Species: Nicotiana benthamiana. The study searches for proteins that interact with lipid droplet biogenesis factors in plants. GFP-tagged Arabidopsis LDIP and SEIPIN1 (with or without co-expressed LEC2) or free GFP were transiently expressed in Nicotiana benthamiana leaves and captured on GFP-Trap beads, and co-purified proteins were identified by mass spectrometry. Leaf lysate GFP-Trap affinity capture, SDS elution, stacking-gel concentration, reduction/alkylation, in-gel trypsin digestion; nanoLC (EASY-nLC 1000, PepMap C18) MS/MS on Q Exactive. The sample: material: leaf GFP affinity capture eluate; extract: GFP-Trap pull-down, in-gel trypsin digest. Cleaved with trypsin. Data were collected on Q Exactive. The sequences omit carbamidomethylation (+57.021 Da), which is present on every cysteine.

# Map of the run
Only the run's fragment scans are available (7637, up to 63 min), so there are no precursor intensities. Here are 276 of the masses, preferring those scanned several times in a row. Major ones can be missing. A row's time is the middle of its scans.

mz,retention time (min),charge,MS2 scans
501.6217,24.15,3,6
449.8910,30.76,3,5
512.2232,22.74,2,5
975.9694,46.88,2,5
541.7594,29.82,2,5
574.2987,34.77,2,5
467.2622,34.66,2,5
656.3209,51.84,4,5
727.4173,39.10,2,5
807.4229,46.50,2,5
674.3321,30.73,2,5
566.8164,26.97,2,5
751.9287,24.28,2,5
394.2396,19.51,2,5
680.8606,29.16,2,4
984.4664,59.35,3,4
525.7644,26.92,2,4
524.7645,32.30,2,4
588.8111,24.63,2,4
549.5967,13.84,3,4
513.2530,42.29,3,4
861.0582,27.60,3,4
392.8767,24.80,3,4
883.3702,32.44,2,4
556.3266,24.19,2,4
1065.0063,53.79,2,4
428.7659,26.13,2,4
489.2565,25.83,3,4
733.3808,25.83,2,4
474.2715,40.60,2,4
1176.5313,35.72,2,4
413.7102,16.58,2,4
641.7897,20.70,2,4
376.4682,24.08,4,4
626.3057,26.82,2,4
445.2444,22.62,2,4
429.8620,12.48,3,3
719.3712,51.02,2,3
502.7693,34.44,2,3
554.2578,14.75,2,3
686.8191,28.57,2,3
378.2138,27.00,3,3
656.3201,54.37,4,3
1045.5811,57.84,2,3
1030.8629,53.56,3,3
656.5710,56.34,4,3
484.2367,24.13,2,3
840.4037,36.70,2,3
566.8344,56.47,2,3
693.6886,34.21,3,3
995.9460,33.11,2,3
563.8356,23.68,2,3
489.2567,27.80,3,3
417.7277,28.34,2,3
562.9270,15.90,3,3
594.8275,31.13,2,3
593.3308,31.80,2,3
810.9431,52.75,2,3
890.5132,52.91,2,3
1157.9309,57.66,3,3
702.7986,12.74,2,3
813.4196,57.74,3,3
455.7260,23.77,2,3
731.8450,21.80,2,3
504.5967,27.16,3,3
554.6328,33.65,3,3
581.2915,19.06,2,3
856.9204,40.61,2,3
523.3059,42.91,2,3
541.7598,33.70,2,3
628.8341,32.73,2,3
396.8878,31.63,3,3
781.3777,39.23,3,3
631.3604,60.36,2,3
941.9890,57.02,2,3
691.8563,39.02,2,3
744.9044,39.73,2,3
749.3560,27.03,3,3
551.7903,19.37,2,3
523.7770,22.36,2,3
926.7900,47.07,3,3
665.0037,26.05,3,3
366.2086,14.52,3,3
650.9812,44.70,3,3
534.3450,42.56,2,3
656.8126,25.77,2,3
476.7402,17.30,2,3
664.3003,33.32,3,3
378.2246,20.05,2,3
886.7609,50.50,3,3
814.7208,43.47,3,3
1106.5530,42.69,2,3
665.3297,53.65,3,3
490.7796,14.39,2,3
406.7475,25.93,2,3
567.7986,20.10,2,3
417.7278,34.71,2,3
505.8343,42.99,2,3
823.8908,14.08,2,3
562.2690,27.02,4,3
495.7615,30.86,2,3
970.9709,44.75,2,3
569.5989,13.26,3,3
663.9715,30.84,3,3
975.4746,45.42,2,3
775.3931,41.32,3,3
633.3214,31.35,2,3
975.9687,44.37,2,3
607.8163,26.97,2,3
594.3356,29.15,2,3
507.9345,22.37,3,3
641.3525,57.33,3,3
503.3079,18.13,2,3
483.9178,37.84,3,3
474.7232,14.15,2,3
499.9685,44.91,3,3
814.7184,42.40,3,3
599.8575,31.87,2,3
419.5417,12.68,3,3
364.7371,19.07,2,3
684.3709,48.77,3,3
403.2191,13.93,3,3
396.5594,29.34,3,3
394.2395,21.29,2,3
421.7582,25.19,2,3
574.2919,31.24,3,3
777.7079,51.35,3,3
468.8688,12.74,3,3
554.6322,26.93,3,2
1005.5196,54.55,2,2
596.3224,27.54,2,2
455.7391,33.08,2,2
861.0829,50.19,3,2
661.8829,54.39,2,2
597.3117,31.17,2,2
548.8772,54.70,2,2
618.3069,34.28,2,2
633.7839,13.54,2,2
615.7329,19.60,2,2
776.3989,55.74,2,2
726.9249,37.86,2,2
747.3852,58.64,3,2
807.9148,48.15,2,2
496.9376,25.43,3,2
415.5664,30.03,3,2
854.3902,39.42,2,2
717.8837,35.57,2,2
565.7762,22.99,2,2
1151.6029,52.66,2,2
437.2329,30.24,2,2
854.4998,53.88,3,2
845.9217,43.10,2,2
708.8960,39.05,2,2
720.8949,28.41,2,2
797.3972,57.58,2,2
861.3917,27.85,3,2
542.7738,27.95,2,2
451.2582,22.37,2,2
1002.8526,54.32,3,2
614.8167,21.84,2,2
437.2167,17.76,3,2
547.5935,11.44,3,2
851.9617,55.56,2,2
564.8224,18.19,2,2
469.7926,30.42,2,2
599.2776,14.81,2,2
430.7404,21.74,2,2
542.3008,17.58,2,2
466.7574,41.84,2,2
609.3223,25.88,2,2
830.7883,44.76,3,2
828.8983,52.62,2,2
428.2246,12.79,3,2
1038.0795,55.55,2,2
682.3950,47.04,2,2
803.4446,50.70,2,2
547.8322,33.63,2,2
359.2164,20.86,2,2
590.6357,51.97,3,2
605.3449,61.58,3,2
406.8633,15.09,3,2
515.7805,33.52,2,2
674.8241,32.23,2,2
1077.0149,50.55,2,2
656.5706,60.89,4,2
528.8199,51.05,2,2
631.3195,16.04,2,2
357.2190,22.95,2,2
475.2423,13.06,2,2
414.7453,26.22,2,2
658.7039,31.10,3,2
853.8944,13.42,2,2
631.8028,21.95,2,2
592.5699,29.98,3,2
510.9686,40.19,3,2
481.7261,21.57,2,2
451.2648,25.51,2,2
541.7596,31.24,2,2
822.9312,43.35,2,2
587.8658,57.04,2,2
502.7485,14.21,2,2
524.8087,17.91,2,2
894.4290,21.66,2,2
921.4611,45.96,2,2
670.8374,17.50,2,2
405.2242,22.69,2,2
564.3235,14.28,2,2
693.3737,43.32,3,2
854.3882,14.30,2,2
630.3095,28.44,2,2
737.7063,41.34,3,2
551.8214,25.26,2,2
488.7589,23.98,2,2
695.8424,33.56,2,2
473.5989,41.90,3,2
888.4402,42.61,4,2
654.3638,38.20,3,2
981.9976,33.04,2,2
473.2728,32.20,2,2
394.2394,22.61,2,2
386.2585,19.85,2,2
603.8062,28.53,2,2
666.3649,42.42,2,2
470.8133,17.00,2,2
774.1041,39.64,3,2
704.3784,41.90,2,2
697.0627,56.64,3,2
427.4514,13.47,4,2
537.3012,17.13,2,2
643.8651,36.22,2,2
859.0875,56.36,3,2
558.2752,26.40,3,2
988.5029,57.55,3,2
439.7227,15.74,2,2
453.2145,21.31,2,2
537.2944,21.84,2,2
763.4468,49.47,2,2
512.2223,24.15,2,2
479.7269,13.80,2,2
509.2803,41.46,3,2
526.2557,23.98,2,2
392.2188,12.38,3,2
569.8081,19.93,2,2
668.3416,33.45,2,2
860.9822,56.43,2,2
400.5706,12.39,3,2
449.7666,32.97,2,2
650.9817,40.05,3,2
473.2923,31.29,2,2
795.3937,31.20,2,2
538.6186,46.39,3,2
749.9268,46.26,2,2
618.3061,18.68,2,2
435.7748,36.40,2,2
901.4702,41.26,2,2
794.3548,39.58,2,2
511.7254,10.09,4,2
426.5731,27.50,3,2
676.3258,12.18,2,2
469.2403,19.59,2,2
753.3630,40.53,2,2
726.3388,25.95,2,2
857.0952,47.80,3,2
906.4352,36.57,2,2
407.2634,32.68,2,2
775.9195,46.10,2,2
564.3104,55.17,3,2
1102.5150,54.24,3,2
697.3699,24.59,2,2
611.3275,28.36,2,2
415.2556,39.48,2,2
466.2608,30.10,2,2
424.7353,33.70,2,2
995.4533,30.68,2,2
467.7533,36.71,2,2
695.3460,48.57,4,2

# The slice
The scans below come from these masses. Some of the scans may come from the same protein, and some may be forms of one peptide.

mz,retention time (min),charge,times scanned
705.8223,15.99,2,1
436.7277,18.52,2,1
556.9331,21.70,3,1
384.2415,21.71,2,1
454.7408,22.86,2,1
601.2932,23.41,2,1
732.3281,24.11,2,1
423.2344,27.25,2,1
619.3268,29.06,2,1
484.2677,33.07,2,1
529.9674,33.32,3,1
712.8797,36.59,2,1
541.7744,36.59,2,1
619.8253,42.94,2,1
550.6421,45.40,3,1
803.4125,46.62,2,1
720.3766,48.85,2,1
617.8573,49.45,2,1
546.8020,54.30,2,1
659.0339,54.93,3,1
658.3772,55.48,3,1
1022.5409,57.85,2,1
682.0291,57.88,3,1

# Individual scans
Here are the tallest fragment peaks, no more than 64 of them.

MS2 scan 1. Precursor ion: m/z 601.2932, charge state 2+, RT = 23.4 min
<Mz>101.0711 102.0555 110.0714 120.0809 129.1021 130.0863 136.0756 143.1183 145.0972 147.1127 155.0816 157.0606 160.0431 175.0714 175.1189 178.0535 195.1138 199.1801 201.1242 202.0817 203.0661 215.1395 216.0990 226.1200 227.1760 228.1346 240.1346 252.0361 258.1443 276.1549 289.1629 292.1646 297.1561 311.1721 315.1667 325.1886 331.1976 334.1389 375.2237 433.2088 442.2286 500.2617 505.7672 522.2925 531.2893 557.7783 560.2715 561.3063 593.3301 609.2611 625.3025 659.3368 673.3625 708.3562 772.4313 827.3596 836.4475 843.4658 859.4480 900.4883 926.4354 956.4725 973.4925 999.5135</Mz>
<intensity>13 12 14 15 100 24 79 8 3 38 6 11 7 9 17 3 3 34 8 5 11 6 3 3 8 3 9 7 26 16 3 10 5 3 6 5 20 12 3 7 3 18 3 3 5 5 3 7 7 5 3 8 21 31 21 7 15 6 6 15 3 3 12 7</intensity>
Assignment: SDYKDAFVEK, probability 99%
Protein: dihydrolipoyllysine-residue succinyltransferase (LOC104248227, A0A1U7YF62, Nicotiana sylvestris)
Assignments: [(102.0555, "immonium E"), (120.0809, "immonium F"), (129.1021, "y1-H2O"), (130.0863, "y1-NH3"), (136.0756, "immonium Y"), (147.1127, "y1"), (175.0714, "a2"), (203.0661, "b2"), (258.1443, "y2-H2O"), (276.1549, "y2"), (292.1646, "internal YK"), (315.1667, "internal KDA"), (334.1389, "internal DAF"), (375.2237, "y3"), (433.2088, "internal DAFV"), (500.2617, "y8^2"), (522.2925, "y4"), (557.7783, "y9^2"), (593.3301, "y5"), (708.3562, "y6"), (827.3596, "b7"), (836.4475, "y7"), (999.5135, "y8")]

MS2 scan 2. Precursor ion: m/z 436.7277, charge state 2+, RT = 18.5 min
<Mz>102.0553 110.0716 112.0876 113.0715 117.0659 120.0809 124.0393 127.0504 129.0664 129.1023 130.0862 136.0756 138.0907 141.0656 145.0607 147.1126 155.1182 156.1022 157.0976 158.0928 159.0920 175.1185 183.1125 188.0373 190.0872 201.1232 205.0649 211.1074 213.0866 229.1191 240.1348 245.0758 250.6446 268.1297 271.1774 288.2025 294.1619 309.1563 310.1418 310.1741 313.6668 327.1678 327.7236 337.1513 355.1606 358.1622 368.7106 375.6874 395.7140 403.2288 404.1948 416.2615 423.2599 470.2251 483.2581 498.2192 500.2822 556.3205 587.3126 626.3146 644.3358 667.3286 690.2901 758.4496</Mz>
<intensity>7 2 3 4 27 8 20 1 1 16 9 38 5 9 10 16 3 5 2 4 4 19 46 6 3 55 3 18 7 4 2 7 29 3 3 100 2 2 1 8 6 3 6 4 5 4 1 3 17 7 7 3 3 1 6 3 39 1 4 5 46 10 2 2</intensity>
Assignment: EVGSPDIR, probability 99%
Protein: Rhodanese-like domain-containing protein 4, chloroplastic (LOC104213794, A0A1U7V9G6, Nicotiana sylvestris)
Assignments: [(102.0553, "a1"), (112.0876, "immonium R-NH3"), (117.0659, "internal GS-CO"), (127.0504, "internal GS-H2O"), (129.1023, "internal VG-CO"), (145.0607, "internal GS"), (157.0976, "internal VG"), (158.0928, "y1-NH3"), (175.1185, "y1"), (201.1232, "a2"), (211.1074, "b2-H2O"), (213.0866, "internal PD"), (229.1191, "b2"), (250.6446, "y4^2"), (268.1297, "b3-H2O"), (271.1774, "y2-NH3"), (288.2025, "y2"), (294.1619, "y5^2"), (313.6668, "y6-H2O^2"), (355.1606, "b4-H2O"), (403.2288, "y3"), (470.2251, "b5"), (483.2581, "y4-NH3"), (500.2822, "y4"), (587.3126, "y5"), (644.3358, "y6")]

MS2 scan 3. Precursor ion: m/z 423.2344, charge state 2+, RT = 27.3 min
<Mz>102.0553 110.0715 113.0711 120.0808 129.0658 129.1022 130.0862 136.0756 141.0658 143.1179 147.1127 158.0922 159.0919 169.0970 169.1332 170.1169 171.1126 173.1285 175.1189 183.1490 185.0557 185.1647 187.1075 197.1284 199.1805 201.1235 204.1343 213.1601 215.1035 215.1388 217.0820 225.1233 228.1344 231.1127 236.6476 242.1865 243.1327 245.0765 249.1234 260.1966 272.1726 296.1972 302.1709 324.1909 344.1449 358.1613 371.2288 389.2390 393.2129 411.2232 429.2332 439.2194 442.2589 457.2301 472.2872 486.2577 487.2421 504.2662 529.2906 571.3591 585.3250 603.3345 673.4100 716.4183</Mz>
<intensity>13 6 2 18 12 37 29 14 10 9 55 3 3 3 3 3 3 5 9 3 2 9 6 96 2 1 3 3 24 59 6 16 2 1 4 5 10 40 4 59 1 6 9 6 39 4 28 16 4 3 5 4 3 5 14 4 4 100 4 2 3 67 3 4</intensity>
Assignment: ELVDEIK, probability 99%
Protein: Rhodanese-like domain-containing protein 4, chloroplastic (LOC104213794, A0A1U7V9G6, Nicotiana sylvestris)
Assignments: [(102.0553, "a1"), (129.1022, "y1-H2O"), (130.0862, "y1-NH3"), (147.1127, "y1"), (185.1647, "internal LV-CO"), (187.1075, "internal VD-CO"), (213.1601, "internal LV"), (215.1035, "internal VD"), (215.1388, "a2"), (217.0820, "internal DE-CO"), (225.1233, "b2-H2O"), (242.1865, "y2-H2O"), (243.1327, "b2"), (245.0765, "internal DE"), (260.1966, "y2"), (302.1709, "y5^2"), (324.1909, "b3-H2O"), (344.1449, "internal VDE"), (358.1613, "internal DEI"), (371.2288, "y3-H2O"), (389.2390, "y3"), (429.2332, "a4"), (439.2194, "b4-H2O"), (457.2301, "b4"), (486.2577, "y4-H2O"), (487.2421, "y4-NH3"), (504.2662, "y4"), (585.3250, "y5-H2O"), (603.3345, "y5"), (716.4183, "y6")]

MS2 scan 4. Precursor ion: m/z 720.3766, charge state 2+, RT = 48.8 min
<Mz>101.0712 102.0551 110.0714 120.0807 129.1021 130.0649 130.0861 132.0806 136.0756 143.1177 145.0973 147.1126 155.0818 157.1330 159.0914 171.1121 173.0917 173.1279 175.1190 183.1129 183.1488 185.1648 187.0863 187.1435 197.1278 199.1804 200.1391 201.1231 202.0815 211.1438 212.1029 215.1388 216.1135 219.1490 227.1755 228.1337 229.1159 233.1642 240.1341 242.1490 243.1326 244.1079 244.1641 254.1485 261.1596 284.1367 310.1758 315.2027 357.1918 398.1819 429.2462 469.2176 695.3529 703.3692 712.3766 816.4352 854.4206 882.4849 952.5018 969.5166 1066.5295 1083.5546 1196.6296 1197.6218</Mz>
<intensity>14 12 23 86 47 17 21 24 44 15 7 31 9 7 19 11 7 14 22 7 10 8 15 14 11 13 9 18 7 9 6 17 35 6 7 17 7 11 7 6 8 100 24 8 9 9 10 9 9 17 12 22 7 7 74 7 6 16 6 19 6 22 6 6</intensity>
Assignment: GWLNSGLPWNAPK, probability 99%
Protein: Rhodanese-like domain-containing protein 4, chloroplastic (LOC104213794, A0A1U7V9G6, Nicotiana sylvestris)
Assignments: [(129.1021, "y1-H2O"), (130.0861, "y1-NH3"), (147.1126, "y1"), (159.0914, "immonium W"), (216.1135, "a2"), (244.1079, "b2"), (244.1641, "y2"), (315.2027, "y3"), (357.1918, "b3"), (398.1819, "internal PWN"), (429.2462, "y4"), (469.2176, "internal PWNA"), (695.3529, "y6-NH3"), (712.3766, "y6"), (882.4849, "y8"), (952.5018, "y9-NH3"), (969.5166, "y9"), (1066.5295, "y10-NH3"), (1083.5546, "y10"), (1196.6296, "y11")]

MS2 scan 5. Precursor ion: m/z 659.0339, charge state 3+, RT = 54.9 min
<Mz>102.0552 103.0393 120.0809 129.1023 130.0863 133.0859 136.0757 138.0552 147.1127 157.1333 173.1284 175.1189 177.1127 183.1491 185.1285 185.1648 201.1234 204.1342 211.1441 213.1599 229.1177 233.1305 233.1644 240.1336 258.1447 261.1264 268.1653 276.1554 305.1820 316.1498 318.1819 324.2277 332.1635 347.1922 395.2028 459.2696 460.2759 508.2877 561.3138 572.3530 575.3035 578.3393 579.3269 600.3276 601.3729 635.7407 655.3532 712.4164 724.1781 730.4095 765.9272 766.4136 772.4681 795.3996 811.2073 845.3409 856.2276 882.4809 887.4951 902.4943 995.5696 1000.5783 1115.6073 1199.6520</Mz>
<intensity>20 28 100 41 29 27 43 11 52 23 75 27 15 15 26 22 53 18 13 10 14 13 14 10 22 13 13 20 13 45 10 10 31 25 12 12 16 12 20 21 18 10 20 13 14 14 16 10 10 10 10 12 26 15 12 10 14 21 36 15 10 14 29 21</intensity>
Assignment: LAM[Oxidation]LAFLGFIVQHNVTGK, probability 99%
Protein: a variant or close relative of Chlorophyll a-b binding protein, chloroplastic (LOC104223812, A0A1U7W0R6, Nicotiana sylvestris)
Assignments: [(120.0809, "immonium F"), (129.1023, "y1-H2O"), (130.0863, "y1-NH3"), (147.1127, "y1"), (157.1333, "a2"), (185.1285, "b2"), (204.1342, "y2"), (240.1336, "internal VTG-H2O"), (258.1447, "internal VTG"), (268.1653, "b3-CH4SO"), (305.1820, "y3"), (318.1819, "internal FLG"), (332.1635, "b3"), (600.3276, "y11^2"), (655.3532, "y6"), (730.4095, "y13^2"), (765.9272, "y14^2"), (882.4809, "y8"), (995.5696, "y9"), (1199.6520, "y11")]

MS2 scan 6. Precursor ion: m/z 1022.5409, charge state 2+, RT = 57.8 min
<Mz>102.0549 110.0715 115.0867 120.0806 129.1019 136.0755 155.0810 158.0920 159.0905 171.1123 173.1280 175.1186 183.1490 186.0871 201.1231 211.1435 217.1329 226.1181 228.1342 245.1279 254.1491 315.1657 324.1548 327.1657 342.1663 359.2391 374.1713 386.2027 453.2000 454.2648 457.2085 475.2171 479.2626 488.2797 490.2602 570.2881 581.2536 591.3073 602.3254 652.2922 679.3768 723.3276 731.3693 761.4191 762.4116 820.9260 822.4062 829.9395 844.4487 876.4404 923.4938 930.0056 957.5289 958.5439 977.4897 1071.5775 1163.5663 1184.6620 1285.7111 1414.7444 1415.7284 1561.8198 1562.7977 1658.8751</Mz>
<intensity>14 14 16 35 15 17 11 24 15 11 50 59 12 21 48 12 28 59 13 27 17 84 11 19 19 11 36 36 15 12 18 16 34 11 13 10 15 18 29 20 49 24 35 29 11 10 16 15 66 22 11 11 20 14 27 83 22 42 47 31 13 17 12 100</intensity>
Assignment: SLNAPFETINILENEALR, probability 99%
Protein: Monothiol glutaredoxin-S7, chloroplastic (LOC104228894, A0A1U7WMD1, Nicotiana sylvestris)
Assignments: [(102.0549, "immonium E"), (120.0806, "immonium F"), (158.0920, "y1-NH3"), (173.1280, "a2"), (175.1186, "y1"), (186.0871, "internal NA"), (201.1231, "b2"), (217.1329, "internal PF-CO"), (228.1342, "internal LN"), (245.1279, "internal PF"), (315.1657, "b3"), (359.2391, "y3"), (374.1713, "internal PFE"), (386.2027, "b4"), (475.2171, "internal PFET"), (488.2797, "y4"), (602.3254, "y5"), (731.3693, "y6"), (829.9395, "y14^2"), (844.4487, "y7"), (957.5289, "y8"), (1071.5775, "y9"), (1184.6620, "y10"), (1285.7111, "y11"), (1414.7444, "y12"), (1561.8198, "y13"), (1658.8751, "y14")]

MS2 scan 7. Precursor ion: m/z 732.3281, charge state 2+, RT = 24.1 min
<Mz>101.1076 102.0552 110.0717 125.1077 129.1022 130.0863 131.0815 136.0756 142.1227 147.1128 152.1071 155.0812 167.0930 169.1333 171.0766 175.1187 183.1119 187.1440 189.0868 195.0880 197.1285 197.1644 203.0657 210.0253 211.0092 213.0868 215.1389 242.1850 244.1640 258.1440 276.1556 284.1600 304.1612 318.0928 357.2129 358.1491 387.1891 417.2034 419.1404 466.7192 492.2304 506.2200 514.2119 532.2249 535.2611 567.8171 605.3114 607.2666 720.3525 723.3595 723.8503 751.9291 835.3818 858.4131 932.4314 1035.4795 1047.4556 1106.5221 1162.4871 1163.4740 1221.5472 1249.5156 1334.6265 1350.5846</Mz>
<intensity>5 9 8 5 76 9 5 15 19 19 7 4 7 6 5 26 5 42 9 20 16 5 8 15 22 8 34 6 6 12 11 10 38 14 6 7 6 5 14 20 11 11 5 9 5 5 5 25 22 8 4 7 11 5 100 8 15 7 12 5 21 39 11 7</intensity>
Assignment: LTSDDPDLTSDER, probability 75%; ITSDDPDLTSDER, probability 25%
The sequence fits with Ile and with Leu.
Protein: Dual specificity protein phosphatase 4 (LOC107775688, A0A1S3YG72, Nicotiana tabacum)
Assignments for the first candidate: [(102.0552, "immonium E"), (171.0766, "internal TS-H2O"), (175.1187, "y1"), (187.1440, "a2"), (189.0868, "internal TS"), (197.1285, "b2-H2O"), (203.0657, "internal SD"), (213.0868, "internal DP"), (215.1389, "b2"), (284.1600, "b3-H2O"), (304.1612, "y2"), (318.0928, "internal SDD"), (419.1404, "internal TSDD"), (466.7192, "y8^2"), (506.2200, "y4"), (514.2119, "b5-H2O"), (532.2249, "b5"), (607.2666, "y5"), (720.3525, "y6"), (835.3818, "y7"), (932.4314, "y8"), (1047.4556, "y9"), (1162.4871, "y10"), (1249.5156, "y11")]

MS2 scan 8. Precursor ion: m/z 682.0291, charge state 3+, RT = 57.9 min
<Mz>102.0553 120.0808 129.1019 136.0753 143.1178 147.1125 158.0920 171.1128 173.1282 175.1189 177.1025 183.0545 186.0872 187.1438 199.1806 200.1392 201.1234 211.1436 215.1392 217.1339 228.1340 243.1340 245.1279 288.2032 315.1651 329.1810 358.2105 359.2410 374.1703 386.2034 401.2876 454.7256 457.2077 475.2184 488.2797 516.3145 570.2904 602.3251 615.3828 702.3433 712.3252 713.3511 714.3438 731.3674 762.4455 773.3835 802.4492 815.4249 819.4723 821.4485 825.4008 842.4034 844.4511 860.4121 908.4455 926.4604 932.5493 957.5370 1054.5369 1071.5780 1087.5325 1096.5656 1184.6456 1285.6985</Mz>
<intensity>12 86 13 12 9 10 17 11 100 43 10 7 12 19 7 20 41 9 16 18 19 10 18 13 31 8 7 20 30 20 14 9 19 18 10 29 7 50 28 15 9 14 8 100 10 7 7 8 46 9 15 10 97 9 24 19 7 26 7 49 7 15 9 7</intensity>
Same neutral mass as scan 6, in a different charge state and at about the same time. Recurring here: that scan's y3, y4, y5, y6, y7, y8, y9 and y11.
Assignment: SLNAPFETINILENEALR, probability 99%
Protein: Monothiol glutaredoxin-S7, chloroplastic (LOC104228894, A0A1U7WMD1, Nicotiana sylvestris)
Assignments: [(102.0553, "immonium E"), (120.0808, "immonium F"), (158.0920, "y1-NH3"), (173.1282, "a2"), (175.1189, "y1"), (186.0872, "internal NA"), (187.1438, "internal TI-CO"), (200.1392, "internal LN-CO"), (201.1234, "b2"), (215.1392, "internal TI"), (217.1339, "internal PF-CO"), (228.1340, "internal LN"), (243.1340, "internal LE"), (245.1279, "internal PF"), (288.2032, "y2"), (315.1651, "b3"), (329.1810, "internal TIN"), (358.2105, "a4"), (359.2410, "y3"), (374.1703, "internal PFE"), (386.2034, "b4"), (475.2184, "internal PFET"), (488.2797, "y4"), (602.3251, "y5"), (702.3433, "internal PFETIN"), (713.3511, "y6-H2O"), (714.3438, "y6-NH3"), (731.3674, "y6"), (842.4034, "b8-H2O"), (844.4511, "y7"), (860.4121, "b8"), (957.5370, "y8"), (1071.5780, "y9"), (1087.5325, "b10"), (1285.6985, "y11")]

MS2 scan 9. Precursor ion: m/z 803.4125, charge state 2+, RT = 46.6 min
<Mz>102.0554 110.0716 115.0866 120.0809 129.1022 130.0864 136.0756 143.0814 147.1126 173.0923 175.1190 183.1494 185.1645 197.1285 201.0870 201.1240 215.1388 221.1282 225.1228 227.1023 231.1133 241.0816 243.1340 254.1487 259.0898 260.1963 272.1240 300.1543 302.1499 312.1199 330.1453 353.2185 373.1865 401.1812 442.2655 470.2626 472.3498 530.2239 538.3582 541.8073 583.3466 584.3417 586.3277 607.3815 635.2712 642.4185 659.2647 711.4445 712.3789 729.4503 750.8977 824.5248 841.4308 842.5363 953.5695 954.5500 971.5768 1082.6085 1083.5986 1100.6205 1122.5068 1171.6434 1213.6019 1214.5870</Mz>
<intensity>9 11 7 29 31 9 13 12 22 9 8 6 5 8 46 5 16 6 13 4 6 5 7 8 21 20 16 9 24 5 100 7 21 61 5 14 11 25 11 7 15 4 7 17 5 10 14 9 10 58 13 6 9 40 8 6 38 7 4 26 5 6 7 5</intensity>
Assignment: unknown

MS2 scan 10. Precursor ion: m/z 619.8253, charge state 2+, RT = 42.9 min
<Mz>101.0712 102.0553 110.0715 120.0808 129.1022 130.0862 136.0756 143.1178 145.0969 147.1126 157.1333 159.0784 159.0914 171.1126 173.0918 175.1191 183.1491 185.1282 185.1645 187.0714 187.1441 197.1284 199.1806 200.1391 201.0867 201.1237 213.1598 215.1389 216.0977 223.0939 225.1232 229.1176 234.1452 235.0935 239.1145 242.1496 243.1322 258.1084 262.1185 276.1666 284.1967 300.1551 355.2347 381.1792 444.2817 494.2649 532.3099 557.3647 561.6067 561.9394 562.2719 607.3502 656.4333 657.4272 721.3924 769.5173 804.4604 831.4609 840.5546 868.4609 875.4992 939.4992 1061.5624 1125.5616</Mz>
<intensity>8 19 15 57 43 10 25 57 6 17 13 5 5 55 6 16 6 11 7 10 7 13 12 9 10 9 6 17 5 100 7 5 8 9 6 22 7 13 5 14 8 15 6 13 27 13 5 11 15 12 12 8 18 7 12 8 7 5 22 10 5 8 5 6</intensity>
Assignment: LGEAFNLLM[Oxidation]SK, probability 99%
Protein: Dual specificity protein phosphatase 4 (LOC107775688, A0A1S3YG72, Nicotiana tabacum)
Assignments: [(102.0553, "immonium E"), (120.0808, "immonium F"), (129.1022, "y1-H2O"), (130.0862, "y1-NH3"), (143.1178, "a2"), (147.1126, "y1"), (171.1126, "b2"), (234.1452, "y2"), (258.1084, "internal GEA"), (300.1551, "b3"), (381.1792, "y3"), (494.2649, "y4"), (607.3502, "y5"), (721.3924, "y6"), (804.4604, "y7-CH4SO"), (868.4609, "y7"), (875.4992, "y8-CH4SO"), (939.4992, "y8"), (1061.5624, "y10-CH4SO"), (1125.5616, "y10")]

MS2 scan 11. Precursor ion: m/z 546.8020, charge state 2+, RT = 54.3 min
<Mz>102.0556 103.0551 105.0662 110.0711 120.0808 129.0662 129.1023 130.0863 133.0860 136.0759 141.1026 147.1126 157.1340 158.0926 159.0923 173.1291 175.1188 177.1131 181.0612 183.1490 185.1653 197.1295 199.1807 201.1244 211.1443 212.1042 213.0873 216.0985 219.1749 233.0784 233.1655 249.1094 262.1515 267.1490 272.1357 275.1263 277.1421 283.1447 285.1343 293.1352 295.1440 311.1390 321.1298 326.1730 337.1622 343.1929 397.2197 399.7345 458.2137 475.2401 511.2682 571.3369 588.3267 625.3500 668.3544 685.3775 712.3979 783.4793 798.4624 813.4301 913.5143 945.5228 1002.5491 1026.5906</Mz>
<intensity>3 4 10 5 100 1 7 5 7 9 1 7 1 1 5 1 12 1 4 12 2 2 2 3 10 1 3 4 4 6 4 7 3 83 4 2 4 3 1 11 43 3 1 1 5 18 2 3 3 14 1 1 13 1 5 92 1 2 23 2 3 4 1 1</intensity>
Assignment: FFLPLWNR, probability 99%
Protein: Glucose-6-phosphate 1-dehydrogenase (LOC104224772, A0A1U7W820, Nicotiana sylvestris)
Assignments: [(120.0808, "immonium F"), (158.0926, "y1-NH3"), (159.0923, "immonium W"), (175.1188, "y1"), (183.1490, "internal LP-CO"), (211.1443, "internal LP"), (267.1490, "a2"), (272.1357, "y2-NH3"), (295.1440, "b2"), (343.1929, "y5^2"), (399.7345, "y6^2"), (458.2137, "y3-NH3"), (475.2401, "y3"), (511.2682, "internal PLWN"), (588.3267, "y4"), (668.3544, "y5-NH3"), (685.3775, "y5"), (798.4624, "y6"), (945.5228, "y7")]

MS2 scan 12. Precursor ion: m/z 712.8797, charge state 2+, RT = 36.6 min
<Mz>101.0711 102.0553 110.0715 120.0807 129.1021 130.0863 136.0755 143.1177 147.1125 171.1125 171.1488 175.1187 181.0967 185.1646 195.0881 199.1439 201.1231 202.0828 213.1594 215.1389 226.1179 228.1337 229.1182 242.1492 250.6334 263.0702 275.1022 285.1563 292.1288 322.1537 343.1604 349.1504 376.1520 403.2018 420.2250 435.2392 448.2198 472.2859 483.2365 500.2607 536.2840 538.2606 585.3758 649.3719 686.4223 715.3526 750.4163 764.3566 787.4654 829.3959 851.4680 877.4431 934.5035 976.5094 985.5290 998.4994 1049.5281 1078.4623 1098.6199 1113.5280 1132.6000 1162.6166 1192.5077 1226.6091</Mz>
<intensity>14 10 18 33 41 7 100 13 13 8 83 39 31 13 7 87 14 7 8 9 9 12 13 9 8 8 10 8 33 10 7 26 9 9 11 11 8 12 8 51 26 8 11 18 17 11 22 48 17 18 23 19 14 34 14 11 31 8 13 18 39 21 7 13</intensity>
Assignment: VVLDM[Oxidation]TTLTIM[Oxidation]R, probability 99%
Protein: 26S protease regulatory subunit S10B homolog B (LOC104216627, A0A1U7VAH3, Nicotiana sylvestris)
Assignments: [(171.1488, "a2"), (175.1187, "y1"), (199.1439, "b2"), (322.1537, "y2"), (376.1520, "internal LDM[Oxidation]"), (435.2392, "y3"), (472.2859, "y4-CH4SO"), (536.2840, "y4"), (649.3719, "y5"), (686.4223, "y6-CH4SO"), (750.4163, "y6"), (787.4654, "y7-CH4SO"), (851.4680, "y7"), (934.5035, "y8-CH4SO"), (998.4994, "y8"), (1049.5281, "y9-CH4SO"), (1113.5280, "y9"), (1162.6166, "y10-CH4SO"), (1226.6091, "y10")]

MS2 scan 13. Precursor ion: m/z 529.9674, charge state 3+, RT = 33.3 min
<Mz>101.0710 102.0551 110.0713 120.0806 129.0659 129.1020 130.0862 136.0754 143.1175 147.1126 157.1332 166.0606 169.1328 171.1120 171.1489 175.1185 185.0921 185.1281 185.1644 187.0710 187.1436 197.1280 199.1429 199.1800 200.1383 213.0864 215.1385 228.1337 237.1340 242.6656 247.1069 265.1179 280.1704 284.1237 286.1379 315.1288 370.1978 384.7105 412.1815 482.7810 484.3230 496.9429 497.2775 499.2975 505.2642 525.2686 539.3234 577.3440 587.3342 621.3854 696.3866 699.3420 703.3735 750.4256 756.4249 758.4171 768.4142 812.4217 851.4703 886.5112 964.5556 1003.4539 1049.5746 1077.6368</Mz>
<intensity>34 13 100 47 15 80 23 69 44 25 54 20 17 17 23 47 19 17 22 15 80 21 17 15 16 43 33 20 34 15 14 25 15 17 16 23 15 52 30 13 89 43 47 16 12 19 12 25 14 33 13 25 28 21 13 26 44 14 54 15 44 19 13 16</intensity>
Assignment: VPDAQIITEHPVIR, probability 99%
Protein: Pyrophosphate--fructose 6-phosphate 1-phosphotransferase subunit alpha (LOC104227347, A0A1U7WD12, Nicotiana sylvestris)
Assignments: [(101.0710, "immonium Q"), (102.0551, "immonium E"), (110.0713, "immonium H"), (169.1328, "a2"), (175.1185, "y1"), (197.1280, "b2"), (242.6656, "y4^2"), (284.1237, "internal PDA"), (315.1288, "internal DAQ"), (412.1815, "internal PDAQ"), (482.7810, "y8^2"), (484.3230, "y4"), (496.9429, "y13^3"), (497.2775, "y13^3+i"), (525.2686, "internal PDAQI"), (539.3234, "y9^2"), (621.3854, "y5"), (696.3866, "y12^2"), (750.4256, "y6"), (851.4703, "y7"), (964.5556, "y8"), (1077.6368, "y9")]

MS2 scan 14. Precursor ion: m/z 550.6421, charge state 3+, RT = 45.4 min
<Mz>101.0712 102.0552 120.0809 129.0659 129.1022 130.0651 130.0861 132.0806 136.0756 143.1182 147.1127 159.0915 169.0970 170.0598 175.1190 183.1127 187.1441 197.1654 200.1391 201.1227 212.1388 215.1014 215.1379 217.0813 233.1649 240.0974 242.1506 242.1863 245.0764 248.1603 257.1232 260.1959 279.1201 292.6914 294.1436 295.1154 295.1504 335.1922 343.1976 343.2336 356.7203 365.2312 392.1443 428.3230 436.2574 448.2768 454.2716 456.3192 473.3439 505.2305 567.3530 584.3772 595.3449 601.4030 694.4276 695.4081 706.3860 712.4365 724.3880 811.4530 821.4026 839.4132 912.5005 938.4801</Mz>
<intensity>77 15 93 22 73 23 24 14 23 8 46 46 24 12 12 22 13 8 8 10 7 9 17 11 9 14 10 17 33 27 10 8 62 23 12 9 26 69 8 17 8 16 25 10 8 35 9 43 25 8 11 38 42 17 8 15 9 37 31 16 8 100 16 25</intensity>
Assignment: KLTLQQVDEFLSTK, probability 99%
Protein: Rhodanese-like domain-containing protein 4, chloroplastic (LOC104213794, A0A1U7V9G6, Nicotiana sylvestris)
Assignments: [(101.0712, "immonium Q"), (102.0552, "immonium E"), (120.0809, "immonium F"), (129.1022, "y1-H2O"), (130.0861, "y1-NH3"), (147.1127, "y1"), (183.1127, "internal LS-H2O"), (187.1441, "internal LT-CO"), (201.1227, "internal LS"), (215.1014, "internal VD"), (215.1379, "internal LT"), (217.0813, "internal DE-CO"), (242.1506, "internal LQ"), (242.1863, "b2"), (245.0764, "internal DE"), (248.1603, "y2"), (257.1232, "internal QQ"), (292.6914, "b5^2"), (335.1922, "y3"), (343.1976, "internal TLQ"), (343.2336, "b3"), (356.7203, "b6^2"), (392.1443, "internal DEF"), (428.3230, "a4"), (448.2768, "y4"), (456.3192, "b4"), (505.2305, "internal DEFL"), (567.3530, "b5-NH3"), (584.3772, "b5"), (595.3449, "y5"), (694.4276, "b6-H2O"), (695.4081, "b6-NH3"), (712.4365, "b6"), (724.3880, "y6"), (821.4026, "y7-H2O"), (839.4132, "y7"), (938.4801, "y8")]

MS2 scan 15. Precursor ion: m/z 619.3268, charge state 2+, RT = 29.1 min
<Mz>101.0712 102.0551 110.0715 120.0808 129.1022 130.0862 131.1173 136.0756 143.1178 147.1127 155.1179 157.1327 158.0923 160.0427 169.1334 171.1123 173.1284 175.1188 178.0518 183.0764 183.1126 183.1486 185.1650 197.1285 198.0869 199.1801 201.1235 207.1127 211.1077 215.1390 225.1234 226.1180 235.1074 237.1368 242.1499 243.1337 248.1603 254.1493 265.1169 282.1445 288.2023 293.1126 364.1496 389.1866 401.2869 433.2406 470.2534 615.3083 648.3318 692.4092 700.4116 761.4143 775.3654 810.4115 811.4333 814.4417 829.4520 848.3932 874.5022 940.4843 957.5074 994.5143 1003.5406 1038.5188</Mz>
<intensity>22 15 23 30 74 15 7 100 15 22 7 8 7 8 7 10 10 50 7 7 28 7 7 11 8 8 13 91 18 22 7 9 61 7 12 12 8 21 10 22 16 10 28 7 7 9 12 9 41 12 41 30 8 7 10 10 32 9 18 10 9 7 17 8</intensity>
Assignment: AYELLSQNATK, probability 99%
Protein: a variant or close relative of Pyrophosphate--fructose 6-phosphate 1-phosphotransferase subunit alpha (LOC104227347, A0A1U7WD12, Nicotiana sylvestris)
Assignments: [(101.0712, "immonium Q"), (102.0551, "immonium E"), (129.1022, "y1-H2O"), (130.0862, "y1-NH3"), (136.0756, "immonium Y"), (147.1127, "y1"), (207.1127, "a2"), (235.1074, "b2"), (248.1603, "y2"), (364.1496, "b3"), (433.2406, "y4"), (648.3318, "y6"), (761.4143, "y7"), (874.5022, "y8"), (1003.5406, "y9")]

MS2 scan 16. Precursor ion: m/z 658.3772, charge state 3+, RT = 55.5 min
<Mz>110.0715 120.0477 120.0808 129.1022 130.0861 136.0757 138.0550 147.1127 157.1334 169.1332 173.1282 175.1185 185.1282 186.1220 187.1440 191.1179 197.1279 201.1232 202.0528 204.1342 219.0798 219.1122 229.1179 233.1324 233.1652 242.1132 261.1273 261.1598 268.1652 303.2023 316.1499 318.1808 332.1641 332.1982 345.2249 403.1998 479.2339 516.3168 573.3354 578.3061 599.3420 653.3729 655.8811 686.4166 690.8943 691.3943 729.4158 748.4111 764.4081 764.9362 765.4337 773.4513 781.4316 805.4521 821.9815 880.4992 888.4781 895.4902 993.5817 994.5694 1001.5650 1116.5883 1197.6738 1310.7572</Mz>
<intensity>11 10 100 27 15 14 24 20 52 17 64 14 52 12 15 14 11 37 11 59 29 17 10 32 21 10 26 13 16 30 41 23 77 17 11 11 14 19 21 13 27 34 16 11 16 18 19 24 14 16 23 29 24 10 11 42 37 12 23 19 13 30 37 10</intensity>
Assignment: LAM[Oxidation]LAFLGFIVQHNVVGK, probability 90%
Protein: Chlorophyll a-b binding protein, chloroplastic (LOC104223812, A0A1U7W0R6, Nicotiana sylvestris)
Assignments: [(110.0715, "immonium H"), (120.0808, "immonium F"), (129.1022, "y1-H2O"), (130.0861, "y1-NH3"), (147.1127, "y1"), (157.1334, "a2"), (185.1282, "b2"), (186.1220, "y2-H2O"), (191.1179, "internal AF-CO"), (204.1342, "y2"), (219.0798, "internal AM[Oxidation]"), (219.1122, "internal AF"), (233.1324, "internal M[Oxidation]L-CO"), (233.1652, "internal FL-CO"), (261.1273, "internal M[Oxidation]L"), (261.1598, "internal FL"), (268.1652, "b3-CH4SO"), (303.2023, "y3"), (318.1808, "internal FLG"), (332.1641, "b3"), (332.1982, "internal LAF"), (403.1998, "internal AM[Oxidation]LA"), (479.2339, "internal M[Oxidation]LAF"), (516.3168, "y5"), (599.3420, "y11^2"), (653.3729, "y6"), (655.8811, "y12^2"), (764.4081, "y7-NH3"), (764.9362, "y14^2"), (765.4337, "y14^2+i"), (781.4316, "y7"), (880.4992, "y8"), (993.5817, "y9"), (1197.6738, "y11"), (1310.7572, "y12")]

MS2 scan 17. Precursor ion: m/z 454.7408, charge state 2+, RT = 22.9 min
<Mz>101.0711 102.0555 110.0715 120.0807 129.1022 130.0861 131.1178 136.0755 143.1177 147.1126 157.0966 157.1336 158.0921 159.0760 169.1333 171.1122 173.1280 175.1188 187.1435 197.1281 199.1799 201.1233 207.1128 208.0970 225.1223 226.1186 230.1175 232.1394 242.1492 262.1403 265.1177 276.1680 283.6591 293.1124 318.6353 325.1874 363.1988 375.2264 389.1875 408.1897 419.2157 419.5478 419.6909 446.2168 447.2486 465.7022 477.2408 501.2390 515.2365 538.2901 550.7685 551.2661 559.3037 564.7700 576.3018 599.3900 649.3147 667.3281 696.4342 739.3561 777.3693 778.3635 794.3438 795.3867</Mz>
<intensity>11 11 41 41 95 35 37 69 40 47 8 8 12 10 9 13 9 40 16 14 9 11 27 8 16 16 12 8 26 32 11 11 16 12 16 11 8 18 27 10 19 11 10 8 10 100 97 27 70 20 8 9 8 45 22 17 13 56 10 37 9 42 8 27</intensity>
Assignment: LQEYLDK, probability 99%
Protein: Pyrophosphate--fructose 6-phosphate 1-phosphotransferase subunit alpha (LOC104227347, A0A1U7WD12, Nicotiana sylvestris)
Assignments: [(101.0711, "immonium Q"), (102.0555, "immonium E"), (129.1022, "y1-H2O"), (130.0861, "y1-NH3"), (136.0755, "immonium Y"), (147.1126, "y1"), (225.1223, "b2-NH3"), (242.1492, "b2"), (262.1403, "y2"), (375.2264, "y3"), (389.1875, "y6-H2O^2"), (538.2901, "y4"), (649.3147, "y5-H2O"), (667.3281, "y5"), (777.3693, "y6-H2O"), (778.3635, "y6-NH3"), (795.3867, "y6")]

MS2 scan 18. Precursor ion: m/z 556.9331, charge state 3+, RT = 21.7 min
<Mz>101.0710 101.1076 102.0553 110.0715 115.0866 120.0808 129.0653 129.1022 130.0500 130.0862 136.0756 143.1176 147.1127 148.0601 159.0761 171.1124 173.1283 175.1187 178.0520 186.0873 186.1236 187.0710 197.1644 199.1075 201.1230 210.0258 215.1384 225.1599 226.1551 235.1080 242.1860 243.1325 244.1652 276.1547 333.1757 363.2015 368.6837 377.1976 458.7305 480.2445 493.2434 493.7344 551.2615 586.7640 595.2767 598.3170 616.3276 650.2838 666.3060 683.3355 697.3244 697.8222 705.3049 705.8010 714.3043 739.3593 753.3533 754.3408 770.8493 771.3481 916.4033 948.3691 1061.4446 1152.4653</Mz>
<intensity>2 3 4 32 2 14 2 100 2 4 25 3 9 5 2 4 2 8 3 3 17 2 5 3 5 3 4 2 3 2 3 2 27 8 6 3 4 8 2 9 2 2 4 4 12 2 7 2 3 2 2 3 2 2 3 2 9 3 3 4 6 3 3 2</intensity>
Assignment: KLESSAHYSADFGKE, probability 99%
Protein: 26S protease regulatory subunit S10B homolog B (LOC104216627, A0A1U7VAH3, Nicotiana sylvestris)
Assignments: [(101.1076, "a1"), (102.0553, "immonium E"), (110.0715, "immonium H"), (120.0808, "immonium F"), (130.0500, "y1-H2O"), (136.0756, "immonium Y"), (148.0601, "y1"), (159.0761, "internal SA"), (186.1236, "internal GK"), (187.0710, "internal AD"), (215.1384, "internal LE-CO"), (225.1599, "b2-NH3"), (242.1860, "b2"), (243.1325, "internal LE"), (276.1547, "y2"), (333.1757, "y3"), (368.6837, "b7-NH3^2"), (377.1976, "b7^2"), (458.7305, "b8^2"), (480.2445, "y4"), (493.2434, "b9-H2O^2"), (493.7344, "b9-NH3^2"), (551.2615, "precursor-NH3^3"), (586.7640, "b11-NH3^2"), (595.2767, "y5"), (598.3170, "b6-H2O"), (616.3276, "b6"), (666.3060, "y6"), (697.3244, "b13^2"), (697.8222, "b13^2+i"), (705.3049, "y13-H2O^2"), (705.8010, "y13-NH3^2"), (714.3043, "y13^2"), (770.8493, "y14^2"), (771.3481, "y14^2+i"), (916.4033, "y8")]

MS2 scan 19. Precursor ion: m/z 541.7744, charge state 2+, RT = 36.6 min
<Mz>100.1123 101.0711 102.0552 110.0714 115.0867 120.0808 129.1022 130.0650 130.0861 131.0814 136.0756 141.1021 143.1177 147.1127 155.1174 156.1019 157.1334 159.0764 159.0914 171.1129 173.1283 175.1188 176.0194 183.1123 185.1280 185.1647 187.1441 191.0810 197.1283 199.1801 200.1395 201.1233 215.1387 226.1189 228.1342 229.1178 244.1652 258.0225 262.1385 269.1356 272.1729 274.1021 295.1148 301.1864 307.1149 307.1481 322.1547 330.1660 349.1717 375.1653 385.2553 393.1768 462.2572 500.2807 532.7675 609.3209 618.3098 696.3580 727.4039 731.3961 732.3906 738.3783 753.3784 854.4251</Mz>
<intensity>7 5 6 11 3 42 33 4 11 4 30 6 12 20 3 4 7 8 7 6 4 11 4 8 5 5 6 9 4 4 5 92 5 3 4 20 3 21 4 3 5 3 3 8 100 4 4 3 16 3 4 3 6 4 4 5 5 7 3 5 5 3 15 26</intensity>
Assignment: DLTGSFISDK, probability 99%
Protein: Calcineurin subunit B-like (LOC104216757, A0A1U7VJR7, Nicotiana sylvestris)
Assignments: [(120.0808, "immonium F"), (129.1022, "y1-H2O"), (130.0861, "y1-NH3"), (147.1127, "y1"), (201.1233, "a2"), (229.1178, "b2"), (262.1385, "y2"), (330.1660, "b3"), (349.1717, "y3"), (393.1768, "internal TGSF"), (462.2572, "y4"), (532.7675, "precursor-H2O^2"), (609.3209, "y5"), (696.3580, "y6"), (753.3784, "y7"), (854.4251, "y8")]

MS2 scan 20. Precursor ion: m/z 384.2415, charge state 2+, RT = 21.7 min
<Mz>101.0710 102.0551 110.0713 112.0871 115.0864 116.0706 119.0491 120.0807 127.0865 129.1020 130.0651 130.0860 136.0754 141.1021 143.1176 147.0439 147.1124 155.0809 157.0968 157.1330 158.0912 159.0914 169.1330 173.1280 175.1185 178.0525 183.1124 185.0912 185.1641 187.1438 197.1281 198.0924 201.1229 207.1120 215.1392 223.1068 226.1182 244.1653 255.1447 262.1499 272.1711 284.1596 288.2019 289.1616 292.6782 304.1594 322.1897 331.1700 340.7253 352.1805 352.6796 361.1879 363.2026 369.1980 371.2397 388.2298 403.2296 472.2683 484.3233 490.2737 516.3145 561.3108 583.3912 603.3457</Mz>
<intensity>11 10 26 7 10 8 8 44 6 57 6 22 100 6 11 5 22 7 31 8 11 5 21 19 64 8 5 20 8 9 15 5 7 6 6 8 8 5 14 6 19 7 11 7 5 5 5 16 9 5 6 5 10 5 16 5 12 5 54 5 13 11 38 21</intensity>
Assignment: SPVIVPR, probability 99%
Protein: Uncharacterized aarF domain-containing protein kinase 1-like isoform X1 (LOC104230587, A0A1U7WWP7, Nicotiana sylvestris)
Assignments: [(112.0871, "immonium R-NH3"), (157.0968, "a2"), (158.0912, "y1-NH3"), (175.1185, "y1"), (185.0912, "b2"), (255.1447, "y2-NH3"), (272.1711, "y2"), (284.1596, "b3"), (340.7253, "y6^2"), (371.2397, "y3"), (484.3233, "y4"), (583.3912, "y5")]

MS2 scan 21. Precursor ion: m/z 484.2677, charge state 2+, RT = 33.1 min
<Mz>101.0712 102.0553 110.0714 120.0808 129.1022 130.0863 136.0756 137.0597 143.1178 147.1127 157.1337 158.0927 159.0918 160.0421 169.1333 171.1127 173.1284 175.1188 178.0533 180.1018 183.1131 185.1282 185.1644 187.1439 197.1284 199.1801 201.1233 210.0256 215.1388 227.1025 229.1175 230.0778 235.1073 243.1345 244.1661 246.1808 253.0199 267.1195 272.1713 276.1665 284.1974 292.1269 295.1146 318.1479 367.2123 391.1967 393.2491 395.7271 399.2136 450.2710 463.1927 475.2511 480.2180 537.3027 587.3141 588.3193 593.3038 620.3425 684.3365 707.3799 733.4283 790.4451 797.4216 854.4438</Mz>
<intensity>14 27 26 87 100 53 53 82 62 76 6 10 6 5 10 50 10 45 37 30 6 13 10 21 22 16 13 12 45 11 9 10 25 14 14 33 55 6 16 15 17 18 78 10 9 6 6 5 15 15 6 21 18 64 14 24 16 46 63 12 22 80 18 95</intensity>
Assignment: LGLM[Oxidation]SGFVK, probability 99%
Protein: dihydrolipoyllysine-residue succinyltransferase (LOC104248227, A0A1U7YF62, Nicotiana sylvestris)
Assignments: [(120.0808, "immonium F"), (129.1022, "y1-H2O"), (130.0863, "y1-NH3"), (143.1178, "a2"), (147.1127, "y1"), (171.1127, "b2"), (246.1808, "y2"), (284.1974, "b3"), (292.1269, "internal SGF"), (318.1479, "internal GLM[Oxidation]"), (367.2123, "y7-CH4SO^2"), (391.1967, "internal SGFV"), (393.2491, "y3"), (399.2136, "y7^2"), (450.2710, "y4"), (537.3027, "y5"), (620.3425, "y6-CH4SO"), (684.3365, "y6"), (733.4283, "y7-CH4SO"), (790.4451, "y8-CH4SO"), (797.4216, "y7"), (854.4438, "y8")]

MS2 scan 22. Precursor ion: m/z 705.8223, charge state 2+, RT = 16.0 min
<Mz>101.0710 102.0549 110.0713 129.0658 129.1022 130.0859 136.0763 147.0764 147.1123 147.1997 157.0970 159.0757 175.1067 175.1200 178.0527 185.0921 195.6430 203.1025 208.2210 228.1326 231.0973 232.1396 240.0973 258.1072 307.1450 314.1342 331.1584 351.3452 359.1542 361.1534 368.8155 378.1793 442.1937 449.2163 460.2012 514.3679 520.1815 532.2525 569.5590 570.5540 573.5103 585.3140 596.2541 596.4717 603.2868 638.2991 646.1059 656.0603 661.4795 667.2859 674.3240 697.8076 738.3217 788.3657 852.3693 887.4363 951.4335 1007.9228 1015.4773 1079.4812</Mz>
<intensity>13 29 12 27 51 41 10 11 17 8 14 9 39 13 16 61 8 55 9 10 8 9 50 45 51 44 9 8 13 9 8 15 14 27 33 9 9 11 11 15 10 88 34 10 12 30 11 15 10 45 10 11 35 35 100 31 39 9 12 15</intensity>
Assignment: TTEQVNAAM[Oxidation]AACK, probability 60%; TTEQVNASMAACK, probability 30%
Another sequence also explains some of the peaks.
Assignments for the first candidate: [(101.0710, "immonium Q"), (102.0549, "immonium E"), (129.1022, "y1-H2O"), (130.0859, "y1-NH3"), (147.1123, "y1"), (175.1067, "a2"), (185.0921, "b2-H2O"), (203.1025, "b2"), (228.1326, "internal QV"), (231.0973, "internal TE"), (240.0973, "internal EQ-H2O"), (258.1072, "internal EQ"), (307.1450, "y2"), (314.1342, "b3-H2O"), (359.1542, "internal TEQ"), (361.1534, "y3-NH3"), (378.1793, "y3"), (442.1937, "b4-H2O"), (449.2163, "y4"), (460.2012, "b4"), (532.2525, "y5-CH4SO"), (596.2541, "y5"), (603.2868, "y6-CH4SO"), (667.2859, "y6"), (674.3240, "y7-CH4SO"), (738.3217, "y7"), (788.3657, "y8-CH4SO"), (852.3693, "y8"), (887.4363, "y9-CH4SO"), (951.4335, "y9"), (1079.4812, "y10")]

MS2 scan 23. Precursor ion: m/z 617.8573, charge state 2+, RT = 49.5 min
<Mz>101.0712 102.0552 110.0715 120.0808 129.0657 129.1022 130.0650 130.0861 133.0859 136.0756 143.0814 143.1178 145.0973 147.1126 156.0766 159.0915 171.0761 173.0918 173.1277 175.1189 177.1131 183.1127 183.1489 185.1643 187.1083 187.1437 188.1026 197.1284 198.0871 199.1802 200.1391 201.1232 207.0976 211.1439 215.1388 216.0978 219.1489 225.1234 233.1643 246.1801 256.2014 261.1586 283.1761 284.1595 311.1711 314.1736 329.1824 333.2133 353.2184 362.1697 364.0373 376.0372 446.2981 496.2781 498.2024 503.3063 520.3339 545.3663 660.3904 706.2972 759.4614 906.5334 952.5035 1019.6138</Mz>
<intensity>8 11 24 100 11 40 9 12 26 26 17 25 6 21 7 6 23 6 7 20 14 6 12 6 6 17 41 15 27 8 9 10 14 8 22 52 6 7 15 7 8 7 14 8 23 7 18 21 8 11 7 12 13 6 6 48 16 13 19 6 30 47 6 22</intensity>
Assignment: NTLFVDVLSVK, probability 99%
Protein: Arogenate dehydrogenase 2, chloroplastic-like (LOC104215149, A0A1U7VE48, Nicotiana sylvestris)
Assignments: [(120.0808, "immonium F"), (129.1022, "y1-H2O"), (130.0861, "y1-NH3"), (147.1126, "y1"), (173.1277, "internal LS-CO"), (183.1127, "internal LS-H2O"), (187.1083, "internal SV"), (187.1437, "internal TL-CO"), (188.1026, "a2"), (197.1284, "internal TL-H2O"), (198.0871, "b2-H2O"), (201.1232, "internal LS"), (215.1388, "internal TL"), (216.0978, "b2"), (233.1643, "internal LF-CO"), (246.1801, "y2"), (261.1586, "internal LF"), (311.1711, "b3-H2O"), (314.1736, "internal VDV"), (329.1824, "b3"), (333.2133, "y3"), (362.1697, "internal FVD"), (446.2981, "y4"), (545.3663, "y5"), (660.3904, "y6"), (759.4614, "y7"), (906.5334, "y8"), (1019.6138, "y9")]

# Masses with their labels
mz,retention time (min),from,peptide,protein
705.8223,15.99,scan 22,TTEQVNAAM[Oxidation]AACK (uncertain),-
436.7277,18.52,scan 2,EVGSPDIR,"Rhodanese-like domain-containing protein 4, chloroplastic (A0A1U7V9G6)"
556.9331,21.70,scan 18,KLESSAHYSADFGKE,26S protease regulatory subunit S10B homolog B (A0A1U7VAH3)
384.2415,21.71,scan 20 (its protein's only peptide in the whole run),SPVIVPR,Uncharacterized aarF domain-containing protein kinase 1-like isoform X1 (A0A1U7WWP7) (rests on one peptide)
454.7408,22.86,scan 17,LQEYLDK,Pyrophosphate--fructose 6-phosphate 1-phosphotransferase subunit alpha (A0A1U7WD12)
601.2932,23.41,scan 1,SDYKDAFVEK,dihydrolipoyllysine-residue succinyltransferase (A0A1U7YF62)
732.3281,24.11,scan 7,LTSDDPDLTSDER (I or L uncertain),Dual specificity protein phosphatase 4 (A0A1S3YG72)
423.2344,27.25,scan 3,ELVDEIK,"Rhodanese-like domain-containing protein 4, chloroplastic (A0A1U7V9G6)"
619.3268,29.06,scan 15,AYELLSQNATK,a variant or close relative of Pyrophosphate--fructose 6-phosphate 1-phosphotransferase subunit alpha (A0A1U7WD12)
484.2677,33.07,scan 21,LGLM[Oxidation]SGFVK,dihydrolipoyllysine-residue succinyltransferase (A0A1U7YF62)
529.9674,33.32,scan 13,VPDAQIITEHPVIR,Pyrophosphate--fructose 6-phosphate 1-phosphotransferase subunit alpha (A0A1U7WD12)
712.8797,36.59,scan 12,VVLDM[Oxidation]TTLTIM[Oxidation]R,26S protease regulatory subunit S10B homolog B (A0A1U7VAH3)
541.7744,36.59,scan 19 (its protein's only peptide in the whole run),DLTGSFISDK,Calcineurin subunit B-like (A0A1U7VJR7) (rests on one peptide)
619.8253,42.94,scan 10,LGEAFNLLM[Oxidation]SK,Dual specificity protein phosphatase 4 (A0A1S3YG72)
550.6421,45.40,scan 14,KLTLQQVDEFLSTK,"Rhodanese-like domain-containing protein 4, chloroplastic (A0A1U7V9G6)"
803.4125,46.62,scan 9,not assigned,-
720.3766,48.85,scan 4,GWLNSGLPWNAPK,"Rhodanese-like domain-containing protein 4, chloroplastic (A0A1U7V9G6)"
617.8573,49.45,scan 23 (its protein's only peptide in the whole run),NTLFVDVLSVK,"Arogenate dehydrogenase 2, chloroplastic-like (A0A1U7VE48) (rests on one peptide)"
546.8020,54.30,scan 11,FFLPLWNR,Glucose-6-phosphate 1-dehydrogenase (A0A1U7W820)
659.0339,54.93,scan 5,LAM[Oxidation]LAFLGFIVQHNVTGK,"a variant or close relative of Chlorophyll a-b binding protein, chloroplastic (A0A1U7W0R6)"
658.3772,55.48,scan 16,LAM[Oxidation]LAFLGFIVQHNVVGK,"Chlorophyll a-b binding protein, chloroplastic (A0A1U7W0R6)"
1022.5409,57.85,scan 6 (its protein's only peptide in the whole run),SLNAPFETINILENEALR,"Monothiol glutaredoxin-S7, chloroplastic (A0A1U7WMD1) (rests on one peptide)"
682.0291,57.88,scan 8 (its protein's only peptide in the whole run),SLNAPFETINILENEALR,"Monothiol glutaredoxin-S7, chloroplastic (A0A1U7WMD1) (rests on one peptide)"

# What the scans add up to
- Scans 1 and 21: 2 peptides of dihydrolipoyllysine-residue succinyltransferase (LOC104248227, A0A1U7YF62, Nicotiana sylvestris). These scans cover residues 284-293 and 298-306 of its 471 residues.
- Scans 2, 3, 4 and 14: 4 peptides of Rhodanese-like domain-containing protein 4, chloroplastic (LOC104213794, A0A1U7V9G6, Nicotiana sylvestris). These scans cover residues 157-164, 236-248, 320-333 and 338-344 of its 441 residues.
- Scans 5 and 16: 2 peptides of Chlorophyll a-b binding protein, chloroplastic (LOC104223812, A0A1U7W0R6, Nicotiana sylvestris) or of its close relatives.
- Scans 7 and 10: 2 peptides of Dual specificity protein phosphatase 4 (LOC107775688, A0A1S3YG72, Nicotiana tabacum). These scans cover residues 216-226 and 349-361 of its 375 residues.
- Scans 12 and 18: 2 peptides of 26S protease regulatory subunit S10B homolog B (LOC104216627, A0A1U7VAH3, Nicotiana sylvestris). These scans cover residues 103-114 and 384-398 of its 398 residues.
- Scans 13, 15 and 17: 3 peptides of Pyrophosphate--fructose 6-phosphate 1-phosphotransferase subunit alpha (LOC104227347, A0A1U7WD12, Nicotiana sylvestris) or of its close relatives.